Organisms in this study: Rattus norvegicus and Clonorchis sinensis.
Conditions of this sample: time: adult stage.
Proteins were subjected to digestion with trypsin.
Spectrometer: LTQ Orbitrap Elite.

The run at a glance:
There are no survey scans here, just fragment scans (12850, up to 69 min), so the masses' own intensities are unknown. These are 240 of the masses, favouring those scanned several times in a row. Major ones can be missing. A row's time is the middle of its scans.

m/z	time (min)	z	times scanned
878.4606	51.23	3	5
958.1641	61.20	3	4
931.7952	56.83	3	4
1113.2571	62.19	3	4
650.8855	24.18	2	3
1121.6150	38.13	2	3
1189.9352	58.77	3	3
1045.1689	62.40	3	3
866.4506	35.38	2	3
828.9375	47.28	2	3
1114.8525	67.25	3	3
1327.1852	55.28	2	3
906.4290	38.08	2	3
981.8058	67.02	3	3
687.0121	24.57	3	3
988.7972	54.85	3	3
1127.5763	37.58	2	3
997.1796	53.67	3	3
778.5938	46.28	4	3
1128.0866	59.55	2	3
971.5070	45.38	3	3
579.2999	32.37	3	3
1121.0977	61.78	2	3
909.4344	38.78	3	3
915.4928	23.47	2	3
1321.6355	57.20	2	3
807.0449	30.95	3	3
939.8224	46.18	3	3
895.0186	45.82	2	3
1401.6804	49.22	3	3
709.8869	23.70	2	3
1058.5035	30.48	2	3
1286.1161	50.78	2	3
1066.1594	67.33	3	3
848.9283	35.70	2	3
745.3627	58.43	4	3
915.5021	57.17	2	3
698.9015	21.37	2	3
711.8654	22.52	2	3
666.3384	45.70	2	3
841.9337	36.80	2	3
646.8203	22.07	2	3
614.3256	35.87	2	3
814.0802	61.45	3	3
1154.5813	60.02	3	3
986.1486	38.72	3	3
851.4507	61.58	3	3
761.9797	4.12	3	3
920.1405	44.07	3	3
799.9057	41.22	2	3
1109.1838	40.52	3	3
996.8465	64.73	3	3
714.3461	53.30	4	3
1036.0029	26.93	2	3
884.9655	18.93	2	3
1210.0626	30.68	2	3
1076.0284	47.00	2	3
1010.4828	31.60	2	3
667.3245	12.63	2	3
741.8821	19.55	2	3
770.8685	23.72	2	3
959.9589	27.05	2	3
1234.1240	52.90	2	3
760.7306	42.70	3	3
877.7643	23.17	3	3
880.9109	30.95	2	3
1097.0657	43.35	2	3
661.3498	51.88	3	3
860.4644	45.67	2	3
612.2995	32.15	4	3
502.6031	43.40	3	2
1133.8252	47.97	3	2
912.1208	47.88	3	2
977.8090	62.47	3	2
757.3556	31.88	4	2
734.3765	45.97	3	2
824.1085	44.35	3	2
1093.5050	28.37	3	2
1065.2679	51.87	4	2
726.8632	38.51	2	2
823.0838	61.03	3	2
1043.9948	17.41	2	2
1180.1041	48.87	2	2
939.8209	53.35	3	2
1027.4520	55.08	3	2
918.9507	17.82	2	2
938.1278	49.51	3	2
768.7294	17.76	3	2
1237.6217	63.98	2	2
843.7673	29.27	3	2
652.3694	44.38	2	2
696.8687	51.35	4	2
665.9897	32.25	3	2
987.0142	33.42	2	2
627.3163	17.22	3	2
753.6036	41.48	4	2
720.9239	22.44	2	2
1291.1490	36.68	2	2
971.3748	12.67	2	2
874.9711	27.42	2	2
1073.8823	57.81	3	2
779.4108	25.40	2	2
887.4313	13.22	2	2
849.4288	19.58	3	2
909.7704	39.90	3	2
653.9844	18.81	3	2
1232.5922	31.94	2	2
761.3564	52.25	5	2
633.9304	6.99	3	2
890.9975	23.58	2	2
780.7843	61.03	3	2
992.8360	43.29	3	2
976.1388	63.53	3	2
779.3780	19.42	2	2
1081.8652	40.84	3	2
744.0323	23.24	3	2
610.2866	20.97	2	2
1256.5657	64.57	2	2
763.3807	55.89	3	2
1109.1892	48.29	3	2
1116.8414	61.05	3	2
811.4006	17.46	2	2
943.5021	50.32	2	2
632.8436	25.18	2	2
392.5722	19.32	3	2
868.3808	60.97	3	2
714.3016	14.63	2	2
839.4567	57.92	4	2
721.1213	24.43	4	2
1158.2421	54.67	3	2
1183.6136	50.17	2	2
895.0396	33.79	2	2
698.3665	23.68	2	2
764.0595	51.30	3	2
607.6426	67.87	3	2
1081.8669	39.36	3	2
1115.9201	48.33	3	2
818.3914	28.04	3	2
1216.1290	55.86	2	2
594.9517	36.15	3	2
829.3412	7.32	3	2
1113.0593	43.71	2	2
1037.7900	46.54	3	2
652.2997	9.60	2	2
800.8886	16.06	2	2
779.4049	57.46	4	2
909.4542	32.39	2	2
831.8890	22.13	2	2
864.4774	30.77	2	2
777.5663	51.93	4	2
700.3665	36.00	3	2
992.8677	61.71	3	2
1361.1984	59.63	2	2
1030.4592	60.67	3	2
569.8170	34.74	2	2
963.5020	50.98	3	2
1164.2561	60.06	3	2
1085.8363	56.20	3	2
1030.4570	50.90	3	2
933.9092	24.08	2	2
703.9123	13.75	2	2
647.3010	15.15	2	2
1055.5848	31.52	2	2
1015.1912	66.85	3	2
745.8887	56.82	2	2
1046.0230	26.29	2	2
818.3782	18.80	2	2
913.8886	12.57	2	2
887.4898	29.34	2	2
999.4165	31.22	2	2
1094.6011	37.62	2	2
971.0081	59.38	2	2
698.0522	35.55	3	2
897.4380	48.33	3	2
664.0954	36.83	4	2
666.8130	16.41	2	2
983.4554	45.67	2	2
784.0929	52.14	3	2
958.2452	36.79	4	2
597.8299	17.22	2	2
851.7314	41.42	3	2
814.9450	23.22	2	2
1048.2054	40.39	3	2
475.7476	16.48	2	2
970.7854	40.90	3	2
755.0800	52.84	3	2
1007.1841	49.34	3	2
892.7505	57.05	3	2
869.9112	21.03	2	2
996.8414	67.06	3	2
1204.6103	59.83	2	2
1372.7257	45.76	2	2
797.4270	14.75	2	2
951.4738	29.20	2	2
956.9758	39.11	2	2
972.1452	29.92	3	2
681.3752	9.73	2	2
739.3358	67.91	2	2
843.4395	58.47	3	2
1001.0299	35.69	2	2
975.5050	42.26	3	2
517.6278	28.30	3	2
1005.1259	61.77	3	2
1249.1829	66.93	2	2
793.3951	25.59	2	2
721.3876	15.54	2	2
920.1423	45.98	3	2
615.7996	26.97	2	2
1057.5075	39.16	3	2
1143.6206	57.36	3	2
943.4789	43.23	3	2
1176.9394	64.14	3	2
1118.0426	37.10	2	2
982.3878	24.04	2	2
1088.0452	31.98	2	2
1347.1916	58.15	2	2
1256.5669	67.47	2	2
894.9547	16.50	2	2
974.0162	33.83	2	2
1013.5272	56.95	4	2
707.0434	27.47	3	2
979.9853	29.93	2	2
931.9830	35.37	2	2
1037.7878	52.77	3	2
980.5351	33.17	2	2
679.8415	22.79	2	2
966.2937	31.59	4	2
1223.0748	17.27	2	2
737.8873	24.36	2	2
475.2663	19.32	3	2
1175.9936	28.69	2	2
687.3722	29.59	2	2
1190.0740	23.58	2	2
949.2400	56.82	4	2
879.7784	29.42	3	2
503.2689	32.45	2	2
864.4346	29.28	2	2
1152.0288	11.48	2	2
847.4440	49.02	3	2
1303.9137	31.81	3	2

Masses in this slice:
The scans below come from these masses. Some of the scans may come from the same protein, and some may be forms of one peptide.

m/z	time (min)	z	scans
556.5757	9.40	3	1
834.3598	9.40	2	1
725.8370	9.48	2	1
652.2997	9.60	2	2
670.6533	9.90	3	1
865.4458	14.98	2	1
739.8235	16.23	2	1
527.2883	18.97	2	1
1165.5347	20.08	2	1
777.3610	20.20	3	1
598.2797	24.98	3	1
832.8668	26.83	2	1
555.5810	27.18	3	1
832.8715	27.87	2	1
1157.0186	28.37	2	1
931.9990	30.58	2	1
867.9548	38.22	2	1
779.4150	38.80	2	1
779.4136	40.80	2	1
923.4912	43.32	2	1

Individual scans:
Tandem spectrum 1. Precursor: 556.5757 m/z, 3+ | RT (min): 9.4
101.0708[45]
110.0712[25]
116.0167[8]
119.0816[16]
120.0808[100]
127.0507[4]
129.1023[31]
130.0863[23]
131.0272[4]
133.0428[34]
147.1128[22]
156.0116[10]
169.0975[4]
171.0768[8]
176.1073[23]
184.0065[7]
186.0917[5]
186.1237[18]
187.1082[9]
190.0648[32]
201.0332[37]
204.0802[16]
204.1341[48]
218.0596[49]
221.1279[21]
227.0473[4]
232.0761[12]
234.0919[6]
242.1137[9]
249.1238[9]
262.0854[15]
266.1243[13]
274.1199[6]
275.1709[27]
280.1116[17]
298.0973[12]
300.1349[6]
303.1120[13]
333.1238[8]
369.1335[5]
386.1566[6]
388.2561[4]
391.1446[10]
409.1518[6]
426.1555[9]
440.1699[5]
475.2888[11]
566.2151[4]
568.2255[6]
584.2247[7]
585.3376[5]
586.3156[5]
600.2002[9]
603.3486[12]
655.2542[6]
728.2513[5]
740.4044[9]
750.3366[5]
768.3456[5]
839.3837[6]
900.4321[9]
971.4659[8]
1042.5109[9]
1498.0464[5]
Matched peaks: y1 +K 147.1128, y2 +G 204.1341, y3 +A 275.1709, y4 +L 388.2561, y5 +S 475.2888, y6 +Q 603.3486, y7 +H 740.4044, y8 +C(cam) 900.4321, y9 +A 971.4659, y10 +A 1042.5109, b2 +GC(cam) 218.0596, y1-H2O 129.1023, y1-NH3 130.0863, y2-H2O 186.1237, y2-NH3 187.1082, y6-H2O 585.3376, y6-NH3 586.3156, a2 190.0648, internal C(cam)A-CO 204.0802, internal FT-CO 221.1279, internal C(cam)A 232.0761, internal TC(cam)-CO 234.0919, internal FT 249.1238, internal TC(cam) 262.0854, internal HQ 266.1243, internal C(cam)H 298.0973, internal C(cam)AA 303.1120, internal TC(cam)A 333.1238, internal AC(cam)H 369.1335, internal C(cam)FT-H2O 391.1446, internal C(cam)FT 409.1518, internal C(cam)HQ 426.1555, internal AAC(cam)H 440.1699, immonium Q 101.0708, immonium H 110.0712, immonium F 120.0808, immonium C(cam) 133.0428
Leading candidate: GC(cam)FTC(cam)AAC(cam)HQSLAGK (prob. 0.99)
Protein: Four and a half LIM domains protein 3 (CLF_102163, G7Y7E2)

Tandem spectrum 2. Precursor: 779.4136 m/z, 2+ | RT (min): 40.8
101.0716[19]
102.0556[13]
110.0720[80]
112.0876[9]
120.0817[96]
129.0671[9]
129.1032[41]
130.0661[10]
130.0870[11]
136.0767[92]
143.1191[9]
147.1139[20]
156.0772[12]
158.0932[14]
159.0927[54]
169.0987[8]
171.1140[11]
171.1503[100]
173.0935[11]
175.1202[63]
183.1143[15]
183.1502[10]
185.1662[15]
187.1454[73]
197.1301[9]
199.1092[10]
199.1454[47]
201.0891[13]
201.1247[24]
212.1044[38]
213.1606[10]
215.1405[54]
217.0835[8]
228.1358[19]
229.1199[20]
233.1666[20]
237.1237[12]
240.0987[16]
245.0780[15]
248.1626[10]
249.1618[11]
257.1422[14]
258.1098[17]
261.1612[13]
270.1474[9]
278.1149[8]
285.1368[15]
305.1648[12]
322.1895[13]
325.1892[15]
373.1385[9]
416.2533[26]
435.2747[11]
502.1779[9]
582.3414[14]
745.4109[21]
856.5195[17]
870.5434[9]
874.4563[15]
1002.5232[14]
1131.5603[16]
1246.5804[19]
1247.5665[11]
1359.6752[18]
Matched peaks: y1 +R 175.1202, y2 +F 322.1895, y3 +L 435.2747, y4 +F 582.3414, y5 +Y 745.4109, y6 +E 874.4563, y7 +Q 1002.5232, y8 +E 1131.5603, y9 +D 1246.5804, y10 +L 1359.6752, b2 +VV 199.1454, y1-NH3 158.0932, y2-NH3 305.1648, a2 171.1503, internal DEQ 373.1385, internal DEQE 502.1779, immonium Q 101.0716, immonium E 102.0556, immonium R-NH3 112.0876, immonium F 120.0817, immonium Y 136.0767
Leading candidate: VVLDEQEYFLFR (prob. 0.99)
Protein: 10 kDa heat shock protein, mitochondrial (CSKR_202088, A0A8T1LX26)

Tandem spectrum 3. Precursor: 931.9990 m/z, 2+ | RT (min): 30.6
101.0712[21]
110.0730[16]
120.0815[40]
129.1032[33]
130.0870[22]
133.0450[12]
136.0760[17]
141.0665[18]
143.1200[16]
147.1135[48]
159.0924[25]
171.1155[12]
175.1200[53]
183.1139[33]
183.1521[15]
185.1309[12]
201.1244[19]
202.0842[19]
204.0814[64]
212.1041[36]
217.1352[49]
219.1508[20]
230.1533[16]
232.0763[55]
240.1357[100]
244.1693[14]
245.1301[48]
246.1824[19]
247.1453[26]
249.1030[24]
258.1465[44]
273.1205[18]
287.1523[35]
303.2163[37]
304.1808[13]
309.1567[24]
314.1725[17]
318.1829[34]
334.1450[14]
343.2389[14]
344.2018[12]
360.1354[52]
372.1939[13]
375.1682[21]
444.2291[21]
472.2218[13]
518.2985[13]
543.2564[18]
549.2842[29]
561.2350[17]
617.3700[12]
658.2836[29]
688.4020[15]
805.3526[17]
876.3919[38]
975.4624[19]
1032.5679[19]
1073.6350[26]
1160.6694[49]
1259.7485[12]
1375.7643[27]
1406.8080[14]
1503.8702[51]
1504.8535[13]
Matched peaks: y1 +K 147.1135, y2 +R 303.2163, y10 1073.6350, y11 +S 1160.6694, y12 +V 1259.7485, y13 +F 1406.8080, y14 +P 1503.8702, b2 +C(cam)A 232.0763, b3 +Q 360.1354, y1-H2O 129.1032, y1-NH3 130.0870, a1 133.0450, a2 204.0814, internal GSI-H2O 240.1357, internal GSI 258.1465, internal AQPF 444.2291, immonium Q 101.0712, immonium F 120.0815
Leading candidate: C(cam)AQPFVSGSILTALDRK (prob. 0.99)
Protein: Four and a half LIM domains protein 3 (CLF_102163, G7Y7E2)

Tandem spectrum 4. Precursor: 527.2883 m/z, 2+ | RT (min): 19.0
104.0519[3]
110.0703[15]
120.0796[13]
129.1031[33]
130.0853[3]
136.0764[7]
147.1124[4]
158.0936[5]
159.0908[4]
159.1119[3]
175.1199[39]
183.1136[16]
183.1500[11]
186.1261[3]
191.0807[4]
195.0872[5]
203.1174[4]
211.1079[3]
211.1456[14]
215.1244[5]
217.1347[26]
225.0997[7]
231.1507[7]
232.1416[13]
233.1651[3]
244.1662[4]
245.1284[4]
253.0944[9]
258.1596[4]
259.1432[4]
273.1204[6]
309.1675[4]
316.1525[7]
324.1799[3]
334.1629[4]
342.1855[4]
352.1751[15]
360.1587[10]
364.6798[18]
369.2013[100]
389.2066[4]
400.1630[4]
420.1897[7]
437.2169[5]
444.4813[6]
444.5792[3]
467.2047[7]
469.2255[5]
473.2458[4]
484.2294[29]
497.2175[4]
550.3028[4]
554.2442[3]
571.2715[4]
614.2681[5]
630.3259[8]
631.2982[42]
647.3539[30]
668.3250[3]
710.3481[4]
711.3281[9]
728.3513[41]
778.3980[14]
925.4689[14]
Matched peaks: y1 +R 175.1199, y3 +FD 437.2169, y4 +L 550.3028, y5 +P 647.3539, y5^2+ 324.1799, y6 +M 778.3980, y7 +F 925.4689, y1-NH3 158.0936, y2-NH3 273.1204, y3-NH3 420.1897, y5-NH3 630.3259, b2-H2O 258.1596, b2-NH3 259.1432, b3-H2O 389.2066, internal MPL 342.1855, internal PLFD 473.2458, immonium M 104.0519, immonium F 120.0796
Leading candidate: KFMPLFDR (prob. 0.99)
Protein: 10 kDa heat shock protein, mitochondrial (CSKR_202088, A0A8T1LX26)

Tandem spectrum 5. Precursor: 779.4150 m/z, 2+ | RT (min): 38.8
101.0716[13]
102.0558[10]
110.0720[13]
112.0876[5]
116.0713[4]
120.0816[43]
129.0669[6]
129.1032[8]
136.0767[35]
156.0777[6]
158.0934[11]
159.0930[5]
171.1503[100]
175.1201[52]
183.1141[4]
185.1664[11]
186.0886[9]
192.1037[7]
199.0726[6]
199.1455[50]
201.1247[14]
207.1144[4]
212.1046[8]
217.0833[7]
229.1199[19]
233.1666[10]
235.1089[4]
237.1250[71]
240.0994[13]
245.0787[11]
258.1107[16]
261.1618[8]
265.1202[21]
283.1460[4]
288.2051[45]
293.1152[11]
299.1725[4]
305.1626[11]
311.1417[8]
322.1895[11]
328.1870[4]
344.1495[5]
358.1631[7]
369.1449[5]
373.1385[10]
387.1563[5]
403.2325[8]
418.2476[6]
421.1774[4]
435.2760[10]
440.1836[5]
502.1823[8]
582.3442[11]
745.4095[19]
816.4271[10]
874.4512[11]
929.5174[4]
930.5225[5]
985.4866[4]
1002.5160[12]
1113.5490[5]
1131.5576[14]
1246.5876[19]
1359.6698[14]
The same precursor as scan 2, but 2 min earlier. The peaks in common include that scan's y3, y4, y5, y6, y7, y8, y9 and y10.
Matched peaks: y1 +R 175.1201, y2 +F 322.1895, y3 +L 435.2760, y4 +F 582.3442, y5 +Y 745.4095, y6 +E 874.4512, y7 +Q 1002.5160, y8 +E 1131.5576, y9 +D 1246.5876, y10 +L 1359.6698, b2 +VV 199.1455, y1-NH3 158.0934, y2-NH3 305.1626, y3-NH3 418.2476, y7-NH3 985.4866, y8-H2O 1113.5490, a2 171.1503, internal LD-CO 201.1247, internal DE-CO 217.0833, internal LD 229.1199, internal FL-CO 233.1666, internal EQ-H2O 240.0994, internal DE 245.0787, internal EQ 258.1107, internal FL 261.1618, internal EY-CO 265.1202, internal YF-CO 283.1460, internal EY 293.1152, internal YF 311.1417, internal VLD 328.1870, internal LDE 358.1631, internal EQE-H2O 369.1449, internal DEQ 373.1385, internal EQE 387.1563, internal QEY 421.1774, internal EYF 440.1836, internal DEQE 502.1823, immonium Q 101.0716, immonium E 102.0558, immonium R-NH3 112.0876, immonium F 120.0816, immonium Y 136.0767
Leading candidate: VVLDEQEYFLFR (prob. 0.99)
Protein: 10 kDa heat shock protein, mitochondrial (CSKR_202088, A0A8T1LX26)

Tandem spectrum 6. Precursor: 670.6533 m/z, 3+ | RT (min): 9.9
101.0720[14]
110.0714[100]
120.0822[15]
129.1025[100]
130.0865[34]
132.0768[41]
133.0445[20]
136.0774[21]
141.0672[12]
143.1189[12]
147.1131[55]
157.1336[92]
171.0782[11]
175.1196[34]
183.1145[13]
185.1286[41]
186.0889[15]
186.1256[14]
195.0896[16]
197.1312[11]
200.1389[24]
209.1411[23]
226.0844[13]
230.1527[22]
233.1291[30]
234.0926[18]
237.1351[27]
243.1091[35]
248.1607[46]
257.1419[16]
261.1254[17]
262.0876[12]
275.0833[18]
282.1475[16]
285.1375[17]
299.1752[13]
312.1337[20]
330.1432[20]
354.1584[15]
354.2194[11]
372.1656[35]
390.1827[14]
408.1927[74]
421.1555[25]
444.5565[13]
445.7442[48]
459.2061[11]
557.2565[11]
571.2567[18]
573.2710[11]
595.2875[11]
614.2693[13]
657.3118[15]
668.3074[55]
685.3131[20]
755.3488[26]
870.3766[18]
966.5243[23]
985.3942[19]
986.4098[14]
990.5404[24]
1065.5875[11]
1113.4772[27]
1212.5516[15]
Matched peaks: y1 +K 147.1131, y2 +T 248.1607, y3 +C(cam) 408.1927, y4 +Y 571.2567, y5 +P 668.3074, y6 +S 755.3488, y7 +D 870.3766, y8 +D 985.3942, y9 +K 1113.4772, y9^2+ 557.2565, y10 +V 1212.5516, b2 +LA 185.1286, b3 +N 299.1752, y1-H2O 129.1025, y1-NH3 130.0865, y2-H2O 230.1527, y3-H2O 390.1827, b3-NH3 282.1475, a2 157.1336, internal AN 186.0889, internal HV-CO 209.1411, internal PY-CO 233.1291, internal C(cam)T-CO 234.0926, internal HV 237.1351, internal NQ 243.1091, internal FH-CO 257.1419, internal PY 261.1254, internal C(cam)T 262.0876, internal FH 285.1375, internal NQS-H2O 312.1337, internal NQS 330.1432, internal SFH-H2O 354.1584, internal SFH 372.1656, internal PYC(cam) 421.1555, immonium Q 101.0720, immonium H 110.0714, immonium F 120.0822, immonium C(cam) 133.0445, immonium Y 136.0774
Leading candidate: LANQSFHVKDDSPYC(cam)TK (prob. 0.99)
Protein: Four and a half LIM domains protein 3 (CLF_102163, G7Y7E2)

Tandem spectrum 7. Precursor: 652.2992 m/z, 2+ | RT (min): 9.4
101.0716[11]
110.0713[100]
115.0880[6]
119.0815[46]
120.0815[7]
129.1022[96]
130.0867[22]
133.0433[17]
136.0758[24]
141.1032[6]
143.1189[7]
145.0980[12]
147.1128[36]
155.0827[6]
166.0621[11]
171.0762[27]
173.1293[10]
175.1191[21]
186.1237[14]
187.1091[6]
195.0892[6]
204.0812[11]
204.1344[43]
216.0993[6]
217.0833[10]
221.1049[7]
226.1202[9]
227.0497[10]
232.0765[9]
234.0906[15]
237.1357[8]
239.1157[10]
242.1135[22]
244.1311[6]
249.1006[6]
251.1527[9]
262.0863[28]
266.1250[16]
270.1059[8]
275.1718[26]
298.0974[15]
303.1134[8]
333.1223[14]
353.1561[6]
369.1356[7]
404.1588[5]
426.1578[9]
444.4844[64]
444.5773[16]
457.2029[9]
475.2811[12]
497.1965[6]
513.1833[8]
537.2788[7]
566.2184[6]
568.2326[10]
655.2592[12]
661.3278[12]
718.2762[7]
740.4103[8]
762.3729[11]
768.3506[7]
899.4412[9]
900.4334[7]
Compared with scan 1, the neutral mass is about 364.12 Da lighter. The peaks in common include that scan's y1, y2, y3, y5, y7 and y8.
Matched peaks: y1 +K 147.1128, y2 +G 204.1344, y3 +A 275.1718, y5 +SL 475.2811, y7 +HQ 740.4103, y8 +C(cam) 900.4334, b2 +TC(cam) 262.0863, b3 +A 333.1223, b4 +A 404.1588, y1-H2O 129.1022, y1-NH3 130.0867, y2-H2O 186.1237, y2-NH3 187.1091, a2 234.0906, internal C(cam)AA 303.1134, internal HQS 353.1561, internal AC(cam)H 369.1356, internal C(cam)HQ 426.1578, internal AC(cam)HQ 497.1965, immonium Q 101.0716, immonium H 110.0713, immonium C(cam) 133.0433
Leading candidate: TC(cam)AAC(cam)HQSLAGK (prob. 0.99)
Protein: Four and a half LIM domains protein 3 (CLF_102163, G7Y7E2)

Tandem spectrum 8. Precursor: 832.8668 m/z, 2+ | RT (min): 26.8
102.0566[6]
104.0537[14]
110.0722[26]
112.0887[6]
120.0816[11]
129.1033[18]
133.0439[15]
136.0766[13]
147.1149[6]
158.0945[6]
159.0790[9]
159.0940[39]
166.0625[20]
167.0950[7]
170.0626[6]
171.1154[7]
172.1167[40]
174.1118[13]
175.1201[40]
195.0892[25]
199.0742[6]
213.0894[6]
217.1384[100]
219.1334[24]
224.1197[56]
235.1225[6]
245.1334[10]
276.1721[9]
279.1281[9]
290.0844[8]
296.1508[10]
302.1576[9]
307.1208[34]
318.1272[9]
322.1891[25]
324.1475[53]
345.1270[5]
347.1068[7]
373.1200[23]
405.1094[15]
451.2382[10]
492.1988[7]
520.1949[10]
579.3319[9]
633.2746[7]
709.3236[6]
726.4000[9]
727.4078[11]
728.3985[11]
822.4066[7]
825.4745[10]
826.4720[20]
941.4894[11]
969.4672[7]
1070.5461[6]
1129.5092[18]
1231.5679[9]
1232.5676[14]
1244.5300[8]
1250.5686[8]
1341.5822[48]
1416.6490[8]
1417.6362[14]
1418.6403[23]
Matched peaks: y1 +R 175.1201, y5 709.3236, y6 +L 822.4066, y7 +F 969.4672, y8 +C(cam) 1129.5092, y9 +D 1244.5300, y10 +P 1341.5822, b2 +WH 324.1475, y1-NH3 158.0945, y2-NH3 318.1272, a2 296.1508, internal PDC(cam) 373.1200, internal PDC(cam)FL 633.2746, immonium H 110.0722, immonium R-NH3 112.0887, immonium F 120.0816, immonium C(cam) 133.0439, immonium W 159.0940
Leading candidate: WHPDC(cam)FLC(cam)TIC(cam)R (prob. 0.99)
Protein: Four and a half LIM domains protein 3 (CLF_102163, G7Y7E2)

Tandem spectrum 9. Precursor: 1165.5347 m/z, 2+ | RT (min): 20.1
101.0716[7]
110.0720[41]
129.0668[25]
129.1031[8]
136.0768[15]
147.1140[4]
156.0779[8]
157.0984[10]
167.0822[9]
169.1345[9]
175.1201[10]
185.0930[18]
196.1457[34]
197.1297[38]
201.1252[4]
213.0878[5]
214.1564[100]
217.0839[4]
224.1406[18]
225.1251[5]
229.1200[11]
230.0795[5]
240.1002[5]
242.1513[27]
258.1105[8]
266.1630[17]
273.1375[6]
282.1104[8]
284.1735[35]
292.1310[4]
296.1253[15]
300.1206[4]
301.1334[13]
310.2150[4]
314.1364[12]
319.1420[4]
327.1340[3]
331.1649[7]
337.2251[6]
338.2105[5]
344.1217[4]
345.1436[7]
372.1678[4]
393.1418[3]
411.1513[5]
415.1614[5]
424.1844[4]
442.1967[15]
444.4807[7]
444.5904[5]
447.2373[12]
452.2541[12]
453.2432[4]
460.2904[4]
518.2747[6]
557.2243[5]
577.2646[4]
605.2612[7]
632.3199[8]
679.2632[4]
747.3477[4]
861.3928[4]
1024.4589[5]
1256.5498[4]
Matched peaks: y1 +K 147.1140, y2 +H 284.1735, y3 +Y 447.2373, y4 +A 518.2747, y5 +N 632.3199, y6 +D 747.3477, y7 +N 861.3928, y8 +Y 1024.4589, y10 +MT 1256.5498, b2 +QI 242.1513, y1-H2O 129.1031, y2-H2O 266.1630, b2-H2O 224.1406, b2-NH3 225.1251, b3-H2O 337.2251, b3-NH3 338.2105, b4-H2O 452.2541, b4-NH3 453.2432, a1 101.0716, a2 214.1564, internal PS-CO 157.0984, internal PS-H2O 167.0822, internal PS 185.0930, internal ID-CO 201.1252, internal DP 213.0878, internal SE 217.0839, internal ID 229.1200, internal ND 230.0795, internal EQ-H2O 240.1002, internal EQ 258.1105, internal YH-CO 273.1375, internal DPS-H2O 282.1104, internal QY 292.1310, internal PSE-H2O 296.1253, internal DPS 300.1206, internal YH 301.1334, internal PSE 314.1364, internal SEQ-H2O 327.1340, internal NDN 344.1217, internal SEQ 345.1436, internal AYH 372.1678, internal YND 393.1418, internal NDNA 415.1614, internal PSEQ 442.1967, internal PSEQY 605.2612, immonium H 110.0720, immonium Y 136.0768
Leading candidate: QIIDPSEQYMTYNDNAYHK (prob. 0.99)
Protein: Four and a half LIM domains protein 3 (CLF_102163, G7Y7E2)

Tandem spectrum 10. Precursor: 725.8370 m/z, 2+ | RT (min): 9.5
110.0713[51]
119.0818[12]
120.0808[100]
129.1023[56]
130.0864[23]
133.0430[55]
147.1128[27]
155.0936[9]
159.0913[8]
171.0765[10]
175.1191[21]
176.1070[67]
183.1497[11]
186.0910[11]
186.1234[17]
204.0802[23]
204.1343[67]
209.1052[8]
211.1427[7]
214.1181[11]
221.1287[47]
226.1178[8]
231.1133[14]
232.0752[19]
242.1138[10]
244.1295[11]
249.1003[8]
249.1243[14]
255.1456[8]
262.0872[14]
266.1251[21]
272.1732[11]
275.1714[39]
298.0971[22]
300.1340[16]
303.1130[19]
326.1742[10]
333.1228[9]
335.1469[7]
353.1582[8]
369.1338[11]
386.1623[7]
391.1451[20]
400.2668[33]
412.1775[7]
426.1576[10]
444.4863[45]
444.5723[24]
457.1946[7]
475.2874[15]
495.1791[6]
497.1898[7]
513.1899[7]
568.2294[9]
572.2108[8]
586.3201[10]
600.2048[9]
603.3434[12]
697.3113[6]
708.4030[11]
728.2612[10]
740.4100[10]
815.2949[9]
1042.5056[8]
Against scan 7, this peptide measures about 147.08 Da heavier. Shared peaks include scan 7's y1, y2, y3, y5 and y7.
Matched peaks: y1 +K 147.1128, y2 +G 204.1343, y3 +A 275.1714, y5 +SL 475.2874, y6 +Q 603.3434, y7 +H 740.4100, y10 +AAC(cam) 1042.5056, b2 +FT 249.1243, y1-H2O 129.1023, y1-NH3 130.0864, y2-H2O 186.1234, y6-NH3 586.3201, b2-H2O 231.1133, b3-H2O 391.1451, a2 221.1287, internal C(cam)AA 303.1130, internal TC(cam)A 333.1228, internal HQS-H2O 335.1469, internal HQS 353.1582, internal AC(cam)H 369.1338, internal C(cam)HQ 426.1576, internal AC(cam)HQ 497.1898, internal C(cam)HQS 513.1899, immonium H 110.0713, immonium F 120.0808, immonium C(cam) 133.0430
Leading candidate: FTC(cam)AAC(cam)HQSLAGK (prob. 0.99)
Protein: Four and a half LIM domains protein 3 (CLF_102163, G7Y7E2)

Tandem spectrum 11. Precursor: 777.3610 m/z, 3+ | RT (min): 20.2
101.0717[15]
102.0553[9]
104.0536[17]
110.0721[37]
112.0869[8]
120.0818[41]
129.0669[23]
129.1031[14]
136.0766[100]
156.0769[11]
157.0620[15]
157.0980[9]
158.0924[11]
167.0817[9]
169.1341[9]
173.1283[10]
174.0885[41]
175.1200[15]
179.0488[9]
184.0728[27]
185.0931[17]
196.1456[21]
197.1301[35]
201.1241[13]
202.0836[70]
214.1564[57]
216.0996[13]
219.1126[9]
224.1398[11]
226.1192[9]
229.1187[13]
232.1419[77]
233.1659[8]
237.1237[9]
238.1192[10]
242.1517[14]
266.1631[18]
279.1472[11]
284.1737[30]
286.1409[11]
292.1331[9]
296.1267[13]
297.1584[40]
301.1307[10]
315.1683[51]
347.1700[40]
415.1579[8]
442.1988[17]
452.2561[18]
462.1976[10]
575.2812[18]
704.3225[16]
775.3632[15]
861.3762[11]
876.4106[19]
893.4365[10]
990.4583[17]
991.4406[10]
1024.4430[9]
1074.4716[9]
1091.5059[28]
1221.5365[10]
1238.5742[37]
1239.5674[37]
Same neutral mass as scan 9, in a different charge state and at about the same time. Recurring here: scan 9's b2, y2, y7 and y8.
Matched peaks: y2 +HK 284.1737, y7 861.3762, y8 +Y 1024.4430, b2 +QI 242.1517, y1-H2O 129.1031, y2-H2O 266.1631, b2-H2O 224.1398, b4-H2O 452.2561, b8-H2O 893.4365, a1 101.0717, a2 214.1564, internal NDNA 415.1579, immonium E 102.0553, immonium M 104.0536, immonium H 110.0721, immonium Y 136.0766
Leading candidate: QIIDPSEQYMTYNDNAYHK (prob. 0.60)
Protein: Four and a half LIM domains protein 3 (CLF_102163, G7Y7E2), if the peptide is right

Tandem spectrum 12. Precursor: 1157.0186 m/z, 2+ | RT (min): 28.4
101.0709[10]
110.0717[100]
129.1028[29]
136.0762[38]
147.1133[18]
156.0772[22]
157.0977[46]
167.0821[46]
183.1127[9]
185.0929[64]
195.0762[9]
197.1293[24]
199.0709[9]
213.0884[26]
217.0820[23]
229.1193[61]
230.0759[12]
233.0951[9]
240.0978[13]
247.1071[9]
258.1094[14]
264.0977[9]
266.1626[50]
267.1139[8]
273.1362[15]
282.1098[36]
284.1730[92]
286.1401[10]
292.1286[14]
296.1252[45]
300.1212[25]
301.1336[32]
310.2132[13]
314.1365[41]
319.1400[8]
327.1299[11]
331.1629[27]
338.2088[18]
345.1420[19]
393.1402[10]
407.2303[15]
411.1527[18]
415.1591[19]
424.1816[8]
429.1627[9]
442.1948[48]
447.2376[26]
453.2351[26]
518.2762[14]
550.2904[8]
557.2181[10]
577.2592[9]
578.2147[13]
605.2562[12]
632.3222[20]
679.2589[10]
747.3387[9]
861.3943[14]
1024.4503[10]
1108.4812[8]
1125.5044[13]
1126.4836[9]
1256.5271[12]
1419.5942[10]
Relative to scan 9, this peptide measures about 17.03 Da lighter. Recurring here: scan 9's y2, y3, y4, y5, y6, y7, y8 and y10.
Matched peaks: y1 +K 147.1133, y2 +H 284.1730, y3 +Y 447.2376, y4 +A 518.2762, y5 +N 632.3222, y6 +D 747.3387, y7 +N 861.3943, y8 +Y 1024.4503, y9 +T 1125.5044, y10 +M 1256.5271, y11 +Y 1419.5942, b3 +(pyro)-QII 338.2088, b4 +D 453.2351, b5 +P 550.2904, y1-H2O 129.1028, y2-H2O 266.1626, y9-NH3 1108.4812, a2 197.1293, a3 310.2132, internal DPS-H2O 282.1098, internal PSE-H2O 296.1252, internal DPS 300.1212, internal PSE 314.1365, internal SEQ-H2O 327.1299, internal SEQ 345.1420, internal YND 393.1402, internal NDNA 415.1591, internal DPSE 429.1627, internal PSEQ 442.1948, internal PSEQY 605.2562, immonium Q 101.0709, immonium H 110.0717, immonium Y 136.0762
Leading candidate: (pyro)-QIIDPSEQYMTYNDNAYHK (prob. 0.99)
Protein: Four and a half LIM domains protein 3 (CLF_102163, G7Y7E2)

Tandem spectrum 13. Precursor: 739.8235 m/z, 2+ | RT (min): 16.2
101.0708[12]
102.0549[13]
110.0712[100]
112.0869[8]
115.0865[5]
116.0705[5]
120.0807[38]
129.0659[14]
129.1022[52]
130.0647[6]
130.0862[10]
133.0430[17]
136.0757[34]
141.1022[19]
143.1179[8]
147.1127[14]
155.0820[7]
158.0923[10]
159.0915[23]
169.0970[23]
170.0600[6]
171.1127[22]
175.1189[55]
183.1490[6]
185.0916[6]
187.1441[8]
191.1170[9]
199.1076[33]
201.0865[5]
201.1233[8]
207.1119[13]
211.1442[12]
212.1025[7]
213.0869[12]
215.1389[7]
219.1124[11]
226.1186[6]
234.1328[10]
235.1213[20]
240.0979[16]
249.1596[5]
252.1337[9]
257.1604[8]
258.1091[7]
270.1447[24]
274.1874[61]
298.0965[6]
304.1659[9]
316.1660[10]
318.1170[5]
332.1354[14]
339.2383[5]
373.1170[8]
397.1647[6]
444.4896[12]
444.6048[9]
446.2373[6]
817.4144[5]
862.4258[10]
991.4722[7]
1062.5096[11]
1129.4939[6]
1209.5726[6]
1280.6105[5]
Matched peaks: y1 +R 175.1189, y8 1129.4939, b2 +HP 235.1213, y1-NH3 158.0923, y2-NH3 318.1170, b3-H2O 332.1354, internal PDC(cam) 373.1170, immonium H 110.0712, immonium R-NH3 112.0869, immonium F 120.0807, immonium C(cam) 133.0430
Leading candidate: HPDC(cam)FLC(cam)TIC(cam)R (prob. 0.50)
Protein: Four and a half LIM domains protein 3 (CLF_102163, G7Y7E2), if the peptide is right

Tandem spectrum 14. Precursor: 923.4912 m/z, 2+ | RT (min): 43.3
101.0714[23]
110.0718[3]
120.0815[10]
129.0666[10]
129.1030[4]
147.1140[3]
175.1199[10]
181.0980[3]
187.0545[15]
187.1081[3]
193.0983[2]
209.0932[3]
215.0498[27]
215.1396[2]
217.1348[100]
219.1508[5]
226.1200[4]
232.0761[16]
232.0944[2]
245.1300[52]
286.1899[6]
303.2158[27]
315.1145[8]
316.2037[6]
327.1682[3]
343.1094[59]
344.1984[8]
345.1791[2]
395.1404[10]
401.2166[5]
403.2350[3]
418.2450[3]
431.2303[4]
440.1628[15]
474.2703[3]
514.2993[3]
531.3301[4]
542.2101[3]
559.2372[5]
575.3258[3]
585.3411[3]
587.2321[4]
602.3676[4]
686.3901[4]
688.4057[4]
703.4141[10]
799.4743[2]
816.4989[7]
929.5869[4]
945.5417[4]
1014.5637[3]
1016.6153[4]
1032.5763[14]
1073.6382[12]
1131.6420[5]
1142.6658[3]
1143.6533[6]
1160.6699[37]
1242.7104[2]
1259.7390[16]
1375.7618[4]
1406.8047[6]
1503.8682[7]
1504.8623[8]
Relative to scan 3, this peptide measures about 17.02 Da lighter. Recurring here: scan 3's y1, y2, y10, y11, y12, y13 and y14.
Matched peaks: y1 +K 147.1140, y2 +R 303.2158, y3 +D 418.2450, y4 +L 531.3301, y5 +A 602.3676, y6 +T 703.4141, y7 +L 816.4989, y8 +I 929.5869, y9 +S 1016.6153, y10 +G 1073.6382, y11 +S 1160.6699, y12 +V 1259.7390, y13 +F 1406.8047, y14 +P 1503.8682, b2 +C(pyrocam)A 215.0498, b3 +Q 343.1094, b4 +P 440.1628, b5 +F 587.2321, y1-H2O 129.1030, y2-NH3 286.1899, y3-NH3 401.2166, y4-NH3 514.2993, y5-NH3 585.3411, y6-NH3 686.3901, y7-NH3 799.4743, y11-H2O 1142.6658, y11-NH3 1143.6533, y12-NH3 1242.7104, a2 187.0545, a3 315.1145, a5 559.2372, internal VS 187.1081, internal LT 215.1396, internal PF-CO 217.1348, internal QP 226.1200, internal SGS 232.0944, internal PF 245.1300, internal PFV 344.1984, internal SGSI 345.1791, internal PFVS 431.2303, immonium Q 101.0714, immonium F 120.0815, y14 isotope 1504.8623
Leading candidate: C(pyrocam)AQPFVSGSILTALDRK (prob. 0.75)
Protein: Four and a half LIM domains protein 3 (CLF_102163, G7Y7E2), if the peptide is right

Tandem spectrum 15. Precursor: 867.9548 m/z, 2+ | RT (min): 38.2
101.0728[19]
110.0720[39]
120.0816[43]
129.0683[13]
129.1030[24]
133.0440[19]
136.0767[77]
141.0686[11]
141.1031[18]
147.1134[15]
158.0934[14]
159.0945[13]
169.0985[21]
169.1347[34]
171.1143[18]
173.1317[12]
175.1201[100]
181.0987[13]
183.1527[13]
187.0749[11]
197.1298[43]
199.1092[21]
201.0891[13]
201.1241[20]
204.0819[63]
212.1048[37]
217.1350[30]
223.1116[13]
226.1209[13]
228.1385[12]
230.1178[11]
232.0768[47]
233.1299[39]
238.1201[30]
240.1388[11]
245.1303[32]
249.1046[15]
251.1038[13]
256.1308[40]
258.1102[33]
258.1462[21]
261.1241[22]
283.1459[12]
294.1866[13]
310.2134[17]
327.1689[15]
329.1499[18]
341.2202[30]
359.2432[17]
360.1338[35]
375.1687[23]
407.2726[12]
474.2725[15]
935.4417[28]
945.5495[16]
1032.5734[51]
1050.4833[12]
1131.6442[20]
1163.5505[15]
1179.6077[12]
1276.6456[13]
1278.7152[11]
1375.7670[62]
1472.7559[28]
Against scan 3, the neutral mass is about 128.09 Da lighter. Shared peaks include that scan's b2 and b3. Moved by the same mass: scan 3's y10 to 945.5495 (y9 here), y11 to 1032.5734 (y10 here), y12 to 1131.6442 (y11 here), y13 to 1278.7152 (y12 here), y14 to 1375.7670 (y13 here).
Matched peaks: y1 +R 175.1201, y4 +ALD 474.2725, y9 945.5495, y10 +S 1032.5734, y11 +V 1131.6442, y12 +F 1278.7152, y13 +P 1375.7670, b2 +C(cam)A 232.0768, b3 +Q 360.1338, y1-NH3 158.0934, a1 133.0440, a2 204.0819, internal GSI 258.1462, immonium Q 101.0728, immonium F 120.0816
Leading candidate: C(cam)AQPFVSGSILTALDR (prob. 0.99)
Protein: Four and a half LIM domains protein 3 (CLF_102163, G7Y7E2)

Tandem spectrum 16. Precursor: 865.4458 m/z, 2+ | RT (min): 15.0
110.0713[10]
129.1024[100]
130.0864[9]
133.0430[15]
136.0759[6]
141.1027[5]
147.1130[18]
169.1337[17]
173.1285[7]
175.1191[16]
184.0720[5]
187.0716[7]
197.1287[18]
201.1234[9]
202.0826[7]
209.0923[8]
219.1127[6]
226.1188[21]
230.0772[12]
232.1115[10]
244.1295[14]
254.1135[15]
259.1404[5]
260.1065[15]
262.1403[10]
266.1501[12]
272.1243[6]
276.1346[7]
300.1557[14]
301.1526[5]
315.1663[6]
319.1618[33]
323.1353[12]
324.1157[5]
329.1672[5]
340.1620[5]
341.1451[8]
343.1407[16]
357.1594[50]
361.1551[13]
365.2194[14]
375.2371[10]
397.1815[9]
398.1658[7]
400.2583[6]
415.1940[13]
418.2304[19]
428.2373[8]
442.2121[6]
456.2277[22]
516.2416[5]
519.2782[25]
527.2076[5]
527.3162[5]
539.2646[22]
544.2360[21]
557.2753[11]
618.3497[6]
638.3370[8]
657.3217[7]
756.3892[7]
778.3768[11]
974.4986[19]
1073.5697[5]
Matched peaks: y1 +K 147.1130, y2 +D 262.1403, y3 +G 319.1618, y4 +V 418.2304, y5 +T 519.2782, y6 +V 618.3497, y7 +C(cam) 778.3768, y9 +PV 974.4986, y10 +V 1073.5697, b2 +ND 230.0772, b4 +KG 415.1940, b5 +E 544.2360, b6 +I 657.3217, b7 +V 756.3892, y1-H2O 129.1024, y1-NH3 130.0864, y2-H2O 244.1295, y3-H2O 301.1526, b3-H2O 340.1620, b3-NH3 341.1451, b4-H2O 397.1815, b4-NH3 398.1658, b5-NH3 527.2076, a2 202.0826, a5 516.2416, internal VGD 272.1243, internal GEI 300.1557, internal KGE 315.1663, internal PVC(cam) 357.1594, internal C(cam)VT 361.1551, internal VPVC(cam) 456.2277, internal PVC(cam)VT 557.2753, immonium C(cam) 133.0430
Leading candidate: NDKGEIVPVC(cam)VTVGDK (prob. 0.99)
Protein: 10 kDa heat shock protein, mitochondrial (CSKR_202088, A0A8T1LX26)

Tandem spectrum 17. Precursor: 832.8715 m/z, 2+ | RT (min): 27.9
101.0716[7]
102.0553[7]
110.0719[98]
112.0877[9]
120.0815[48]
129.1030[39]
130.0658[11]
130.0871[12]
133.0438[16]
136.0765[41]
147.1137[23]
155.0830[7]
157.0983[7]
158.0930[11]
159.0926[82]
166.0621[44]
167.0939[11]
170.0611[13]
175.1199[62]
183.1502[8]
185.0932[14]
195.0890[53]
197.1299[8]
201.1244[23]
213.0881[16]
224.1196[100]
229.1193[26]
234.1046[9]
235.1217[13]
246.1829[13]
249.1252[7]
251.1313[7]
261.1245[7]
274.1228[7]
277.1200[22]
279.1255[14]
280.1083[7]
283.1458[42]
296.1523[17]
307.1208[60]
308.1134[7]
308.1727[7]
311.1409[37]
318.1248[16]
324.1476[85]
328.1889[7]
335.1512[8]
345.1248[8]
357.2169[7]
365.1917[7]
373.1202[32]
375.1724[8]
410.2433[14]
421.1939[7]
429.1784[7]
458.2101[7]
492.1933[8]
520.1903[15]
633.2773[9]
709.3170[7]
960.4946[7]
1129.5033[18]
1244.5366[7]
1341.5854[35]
The same precursor as scan 8. Recurring here: that scan's b2, y1, y5, y8, y9 and y10.
Matched peaks: y1 +R 175.1199, y2 +C(cam) 335.1512, y5 +C(cam)TI 709.3170, y8 +C(cam)FL 1129.5033, y9 +D 1244.5366, y10 +P 1341.5854, b2 +WH 324.1476, y1-NH3 158.0930, y2-NH3 318.1248, a2 296.1523, internal PDC(cam) 373.1202, internal LC(cam)T 375.1724, internal C(cam)FL 421.1939, internal PDC(cam)F 520.1903, internal PDC(cam)FL 633.2773, immonium H 110.0719, immonium R-NH3 112.0877, immonium F 120.0815, immonium C(cam) 133.0438, immonium W 159.0926
Leading candidate: WHPDC(cam)FLC(cam)TIC(cam)R (prob. 0.99)
Protein: Four and a half LIM domains protein 3 (CLF_102163, G7Y7E2)

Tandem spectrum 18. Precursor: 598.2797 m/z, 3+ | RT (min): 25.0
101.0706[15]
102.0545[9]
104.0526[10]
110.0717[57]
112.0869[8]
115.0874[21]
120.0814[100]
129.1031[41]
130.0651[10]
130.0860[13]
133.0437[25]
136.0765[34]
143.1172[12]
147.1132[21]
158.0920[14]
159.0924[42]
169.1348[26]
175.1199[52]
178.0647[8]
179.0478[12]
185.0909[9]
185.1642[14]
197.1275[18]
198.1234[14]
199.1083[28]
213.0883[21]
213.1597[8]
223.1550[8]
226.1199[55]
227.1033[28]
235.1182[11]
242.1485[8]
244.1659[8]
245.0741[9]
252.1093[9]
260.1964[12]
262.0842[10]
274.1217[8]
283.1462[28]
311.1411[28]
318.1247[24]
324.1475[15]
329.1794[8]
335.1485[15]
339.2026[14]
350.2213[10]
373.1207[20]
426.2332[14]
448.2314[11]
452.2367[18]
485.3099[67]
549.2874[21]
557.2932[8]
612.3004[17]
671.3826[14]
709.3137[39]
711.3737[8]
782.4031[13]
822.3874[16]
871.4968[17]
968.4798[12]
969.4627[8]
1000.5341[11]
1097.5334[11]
Against scan 17, the neutral mass is about 128.09 Da heavier. The peaks in common include that scan's y1, y2 and y5. Shifted by that mass: that scan's b2 to 452.2367 (b3 here).
Matched peaks: y1 +R 175.1199, y2 +C(cam) 335.1485, y3 +I 448.2314, y5 +C(cam)T 709.3137, y6 +L 822.3874, y7 +F 969.4627, b2^2+ +KW 158.0920, b3 +H 452.2367, b4 +P 549.2874, y2-NH3 318.1247, b5-NH3^2+ 324.1475, immonium H 110.0717, immonium R-NH3 112.0869, immonium F 120.0814, immonium C(cam) 133.0437, immonium W 159.0924
Leading candidate: KWHPDC(cam)FLC(cam)TIC(cam)R (prob. 0.99)
Protein: Four and a half LIM domains protein 3 (CLF_102163, G7Y7E2)

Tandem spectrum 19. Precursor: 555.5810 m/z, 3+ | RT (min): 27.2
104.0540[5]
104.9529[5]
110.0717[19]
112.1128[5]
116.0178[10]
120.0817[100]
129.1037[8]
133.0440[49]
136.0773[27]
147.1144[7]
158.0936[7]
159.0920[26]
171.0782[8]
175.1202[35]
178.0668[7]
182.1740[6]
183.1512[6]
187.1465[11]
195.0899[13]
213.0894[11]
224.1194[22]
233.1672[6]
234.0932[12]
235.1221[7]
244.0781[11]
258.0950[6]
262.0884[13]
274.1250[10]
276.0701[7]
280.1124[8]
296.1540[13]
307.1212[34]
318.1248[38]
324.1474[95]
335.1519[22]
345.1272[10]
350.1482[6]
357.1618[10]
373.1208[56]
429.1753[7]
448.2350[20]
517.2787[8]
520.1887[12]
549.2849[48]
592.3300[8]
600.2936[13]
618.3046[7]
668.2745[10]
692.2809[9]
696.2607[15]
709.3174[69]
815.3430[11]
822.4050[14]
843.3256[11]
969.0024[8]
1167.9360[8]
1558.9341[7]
The same neutral mass as scan 8, at another charge and at about the same time. Recurring here: scan 8's b2, y1, y5 and y6.
Matched peaks: y1 +R 175.1202, y2 +C(cam) 335.1519, y3 +I 448.2350, y4 +T 549.2849, y5 +C(cam) 709.3174, y6 +L 822.4050, b2 +WH 324.1474, b5 +PDC(cam) 696.2607, b6 +F 843.3256, y1-NH3 158.0936, y2-NH3 318.1248, a2 296.1540, internal PD 213.0894, internal C(cam)T-CO 234.0932, internal HP 235.1221, internal C(cam)T-H2O 244.0781, internal C(cam)T 262.0884, internal LC(cam) 274.1250, internal HPD 350.1482, internal PDC(cam) 373.1208, internal PDC(cam)F 520.1887, immonium H 110.0717, immonium F 120.0817, immonium C(cam) 133.0440, immonium W 159.0920
Leading candidate: WHPDC(cam)FLC(cam)TIC(cam)R (prob. 0.99)
Protein: Four and a half LIM domains protein 3 (CLF_102163, G7Y7E2)

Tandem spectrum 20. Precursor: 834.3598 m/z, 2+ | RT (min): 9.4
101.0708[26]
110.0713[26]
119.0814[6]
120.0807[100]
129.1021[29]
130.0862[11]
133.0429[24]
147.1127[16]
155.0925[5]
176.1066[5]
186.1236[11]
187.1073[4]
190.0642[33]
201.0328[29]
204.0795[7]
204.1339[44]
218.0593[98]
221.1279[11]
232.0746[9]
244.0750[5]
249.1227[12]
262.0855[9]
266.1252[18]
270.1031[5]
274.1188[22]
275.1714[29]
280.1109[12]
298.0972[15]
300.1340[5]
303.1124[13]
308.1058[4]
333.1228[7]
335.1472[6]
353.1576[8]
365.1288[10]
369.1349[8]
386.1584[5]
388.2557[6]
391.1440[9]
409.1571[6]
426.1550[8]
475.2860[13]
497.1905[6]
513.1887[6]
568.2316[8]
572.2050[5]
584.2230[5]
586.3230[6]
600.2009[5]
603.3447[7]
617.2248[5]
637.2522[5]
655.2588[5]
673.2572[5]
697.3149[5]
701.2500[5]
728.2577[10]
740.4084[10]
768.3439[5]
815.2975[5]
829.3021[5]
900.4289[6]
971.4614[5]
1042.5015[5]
Same neutral mass as scan 1, at another charge and at about the same time. The peaks in common include that scan's y3, y4, y5, y6, y7, y8, y9 and y10.
Matched peaks: y1 +K 147.1127, y2 +G 204.1339, y3 +A 275.1714, y4 +L 388.2557, y5 +S 475.2860, y6 +Q 603.3447, y7 +H 740.4084, y8 +C(cam) 900.4289, y9 +A 971.4614, y10 +A 1042.5015, b2 +GC(cam) 218.0593, b3 +F 365.1288, y1-H2O 129.1021, y1-NH3 130.0862, y2-H2O 186.1236, y2-NH3 187.1073, y6-NH3 586.3230, a2 190.0642, internal C(cam)A-CO 204.0795, internal FT-CO 221.1279, internal C(cam)A 232.0746, internal TC(cam)-H2O 244.0750, internal FT 249.1227, internal TC(cam) 262.0855, internal HQ 266.1252, internal C(cam)H-CO 270.1031, internal C(cam)F-CO 280.1109, internal C(cam)H 298.0972, internal C(cam)AA 303.1124, internal C(cam)F 308.1058, internal TC(cam)A 333.1228, internal HQS-H2O 335.1472, internal HQS 353.1576, internal AC(cam)H 369.1349, internal C(cam)HQ 426.1550, internal AC(cam)HQ 497.1905, internal C(cam)HQS 513.1887, immonium Q 101.0708, immonium H 110.0713, immonium F 120.0807, immonium C(cam) 133.0429
Leading candidate: GC(cam)FTC(cam)AAC(cam)HQSLAGK (prob. 0.99)
Protein: Four and a half LIM domains protein 3 (CLF_102163, G7Y7E2)

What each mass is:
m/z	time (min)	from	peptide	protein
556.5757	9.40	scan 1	GC(cam)FTC(cam)AAC(cam)HQSLAGK	Four and a half LIM domains protein 3 (G7Y7E2)
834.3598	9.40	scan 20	GC(cam)FTC(cam)AAC(cam)HQSLAGK	Four and a half LIM domains protein 3 (G7Y7E2)
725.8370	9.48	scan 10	FTC(cam)AAC(cam)HQSLAGK	Four and a half LIM domains protein 3 (G7Y7E2)
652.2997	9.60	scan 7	TC(cam)AAC(cam)HQSLAGK	Four and a half LIM domains protein 3 (G7Y7E2)
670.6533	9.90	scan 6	LANQSFHVKDDSPYC(cam)TK	Four and a half LIM domains protein 3 (G7Y7E2)
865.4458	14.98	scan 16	NDKGEIVPVC(cam)VTVGDK	10 kDa heat shock protein, mitochondrial (A0A8T1LX26)
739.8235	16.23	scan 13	HPDC(cam)FLC(cam)TIC(cam)R (uncertain)	Four and a half LIM domains protein 3 (G7Y7E2), if the peptide is right
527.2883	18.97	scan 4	KFMPLFDR	10 kDa heat shock protein, mitochondrial (A0A8T1LX26)
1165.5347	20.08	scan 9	QIIDPSEQYMTYNDNAYHK	Four and a half LIM domains protein 3 (G7Y7E2)
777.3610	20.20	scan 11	QIIDPSEQYMTYNDNAYHK (uncertain)	Four and a half LIM domains protein 3 (G7Y7E2), if the peptide is right
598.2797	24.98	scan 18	KWHPDC(cam)FLC(cam)TIC(cam)R	Four and a half LIM domains protein 3 (G7Y7E2)
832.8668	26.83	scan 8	WHPDC(cam)FLC(cam)TIC(cam)R	Four and a half LIM domains protein 3 (G7Y7E2)
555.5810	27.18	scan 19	WHPDC(cam)FLC(cam)TIC(cam)R	Four and a half LIM domains protein 3 (G7Y7E2)
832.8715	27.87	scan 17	WHPDC(cam)FLC(cam)TIC(cam)R	Four and a half LIM domains protein 3 (G7Y7E2)
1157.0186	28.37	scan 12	(pyro)-QIIDPSEQYMTYNDNAYHK	Four and a half LIM domains protein 3 (G7Y7E2)
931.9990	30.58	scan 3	C(cam)AQPFVSGSILTALDRK	Four and a half LIM domains protein 3 (G7Y7E2)
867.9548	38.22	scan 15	C(cam)AQPFVSGSILTALDR	Four and a half LIM domains protein 3 (G7Y7E2)
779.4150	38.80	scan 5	VVLDEQEYFLFR	10 kDa heat shock protein, mitochondrial (A0A8T1LX26)
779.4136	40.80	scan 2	VVLDEQEYFLFR	10 kDa heat shock protein, mitochondrial (A0A8T1LX26)
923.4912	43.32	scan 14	C(pyrocam)AQPFVSGSILTALDRK (uncertain)	Four and a half LIM domains protein 3 (G7Y7E2), if the peptide is right

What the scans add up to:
- Scans 1, 3, 6, 7, 8, 9, 10, 12, 15, 17, 18, 19 and 20: 9 peptides of Four and a half LIM domains protein 3 (CLF_102163, G7Y7E2). These scans cover residues 8-36, 39-55 and 70-103 of its 118 residues. Scans 11, 13 and 14 may belong here too.
- Scans 2, 4, 5 and 16: 3 peptides of 10 kDa heat shock protein, mitochondrial (CSKR_202088, A0A8T1LX26). These scans cover residues 8-15, 55-70 and 81-92 of its 102 residues.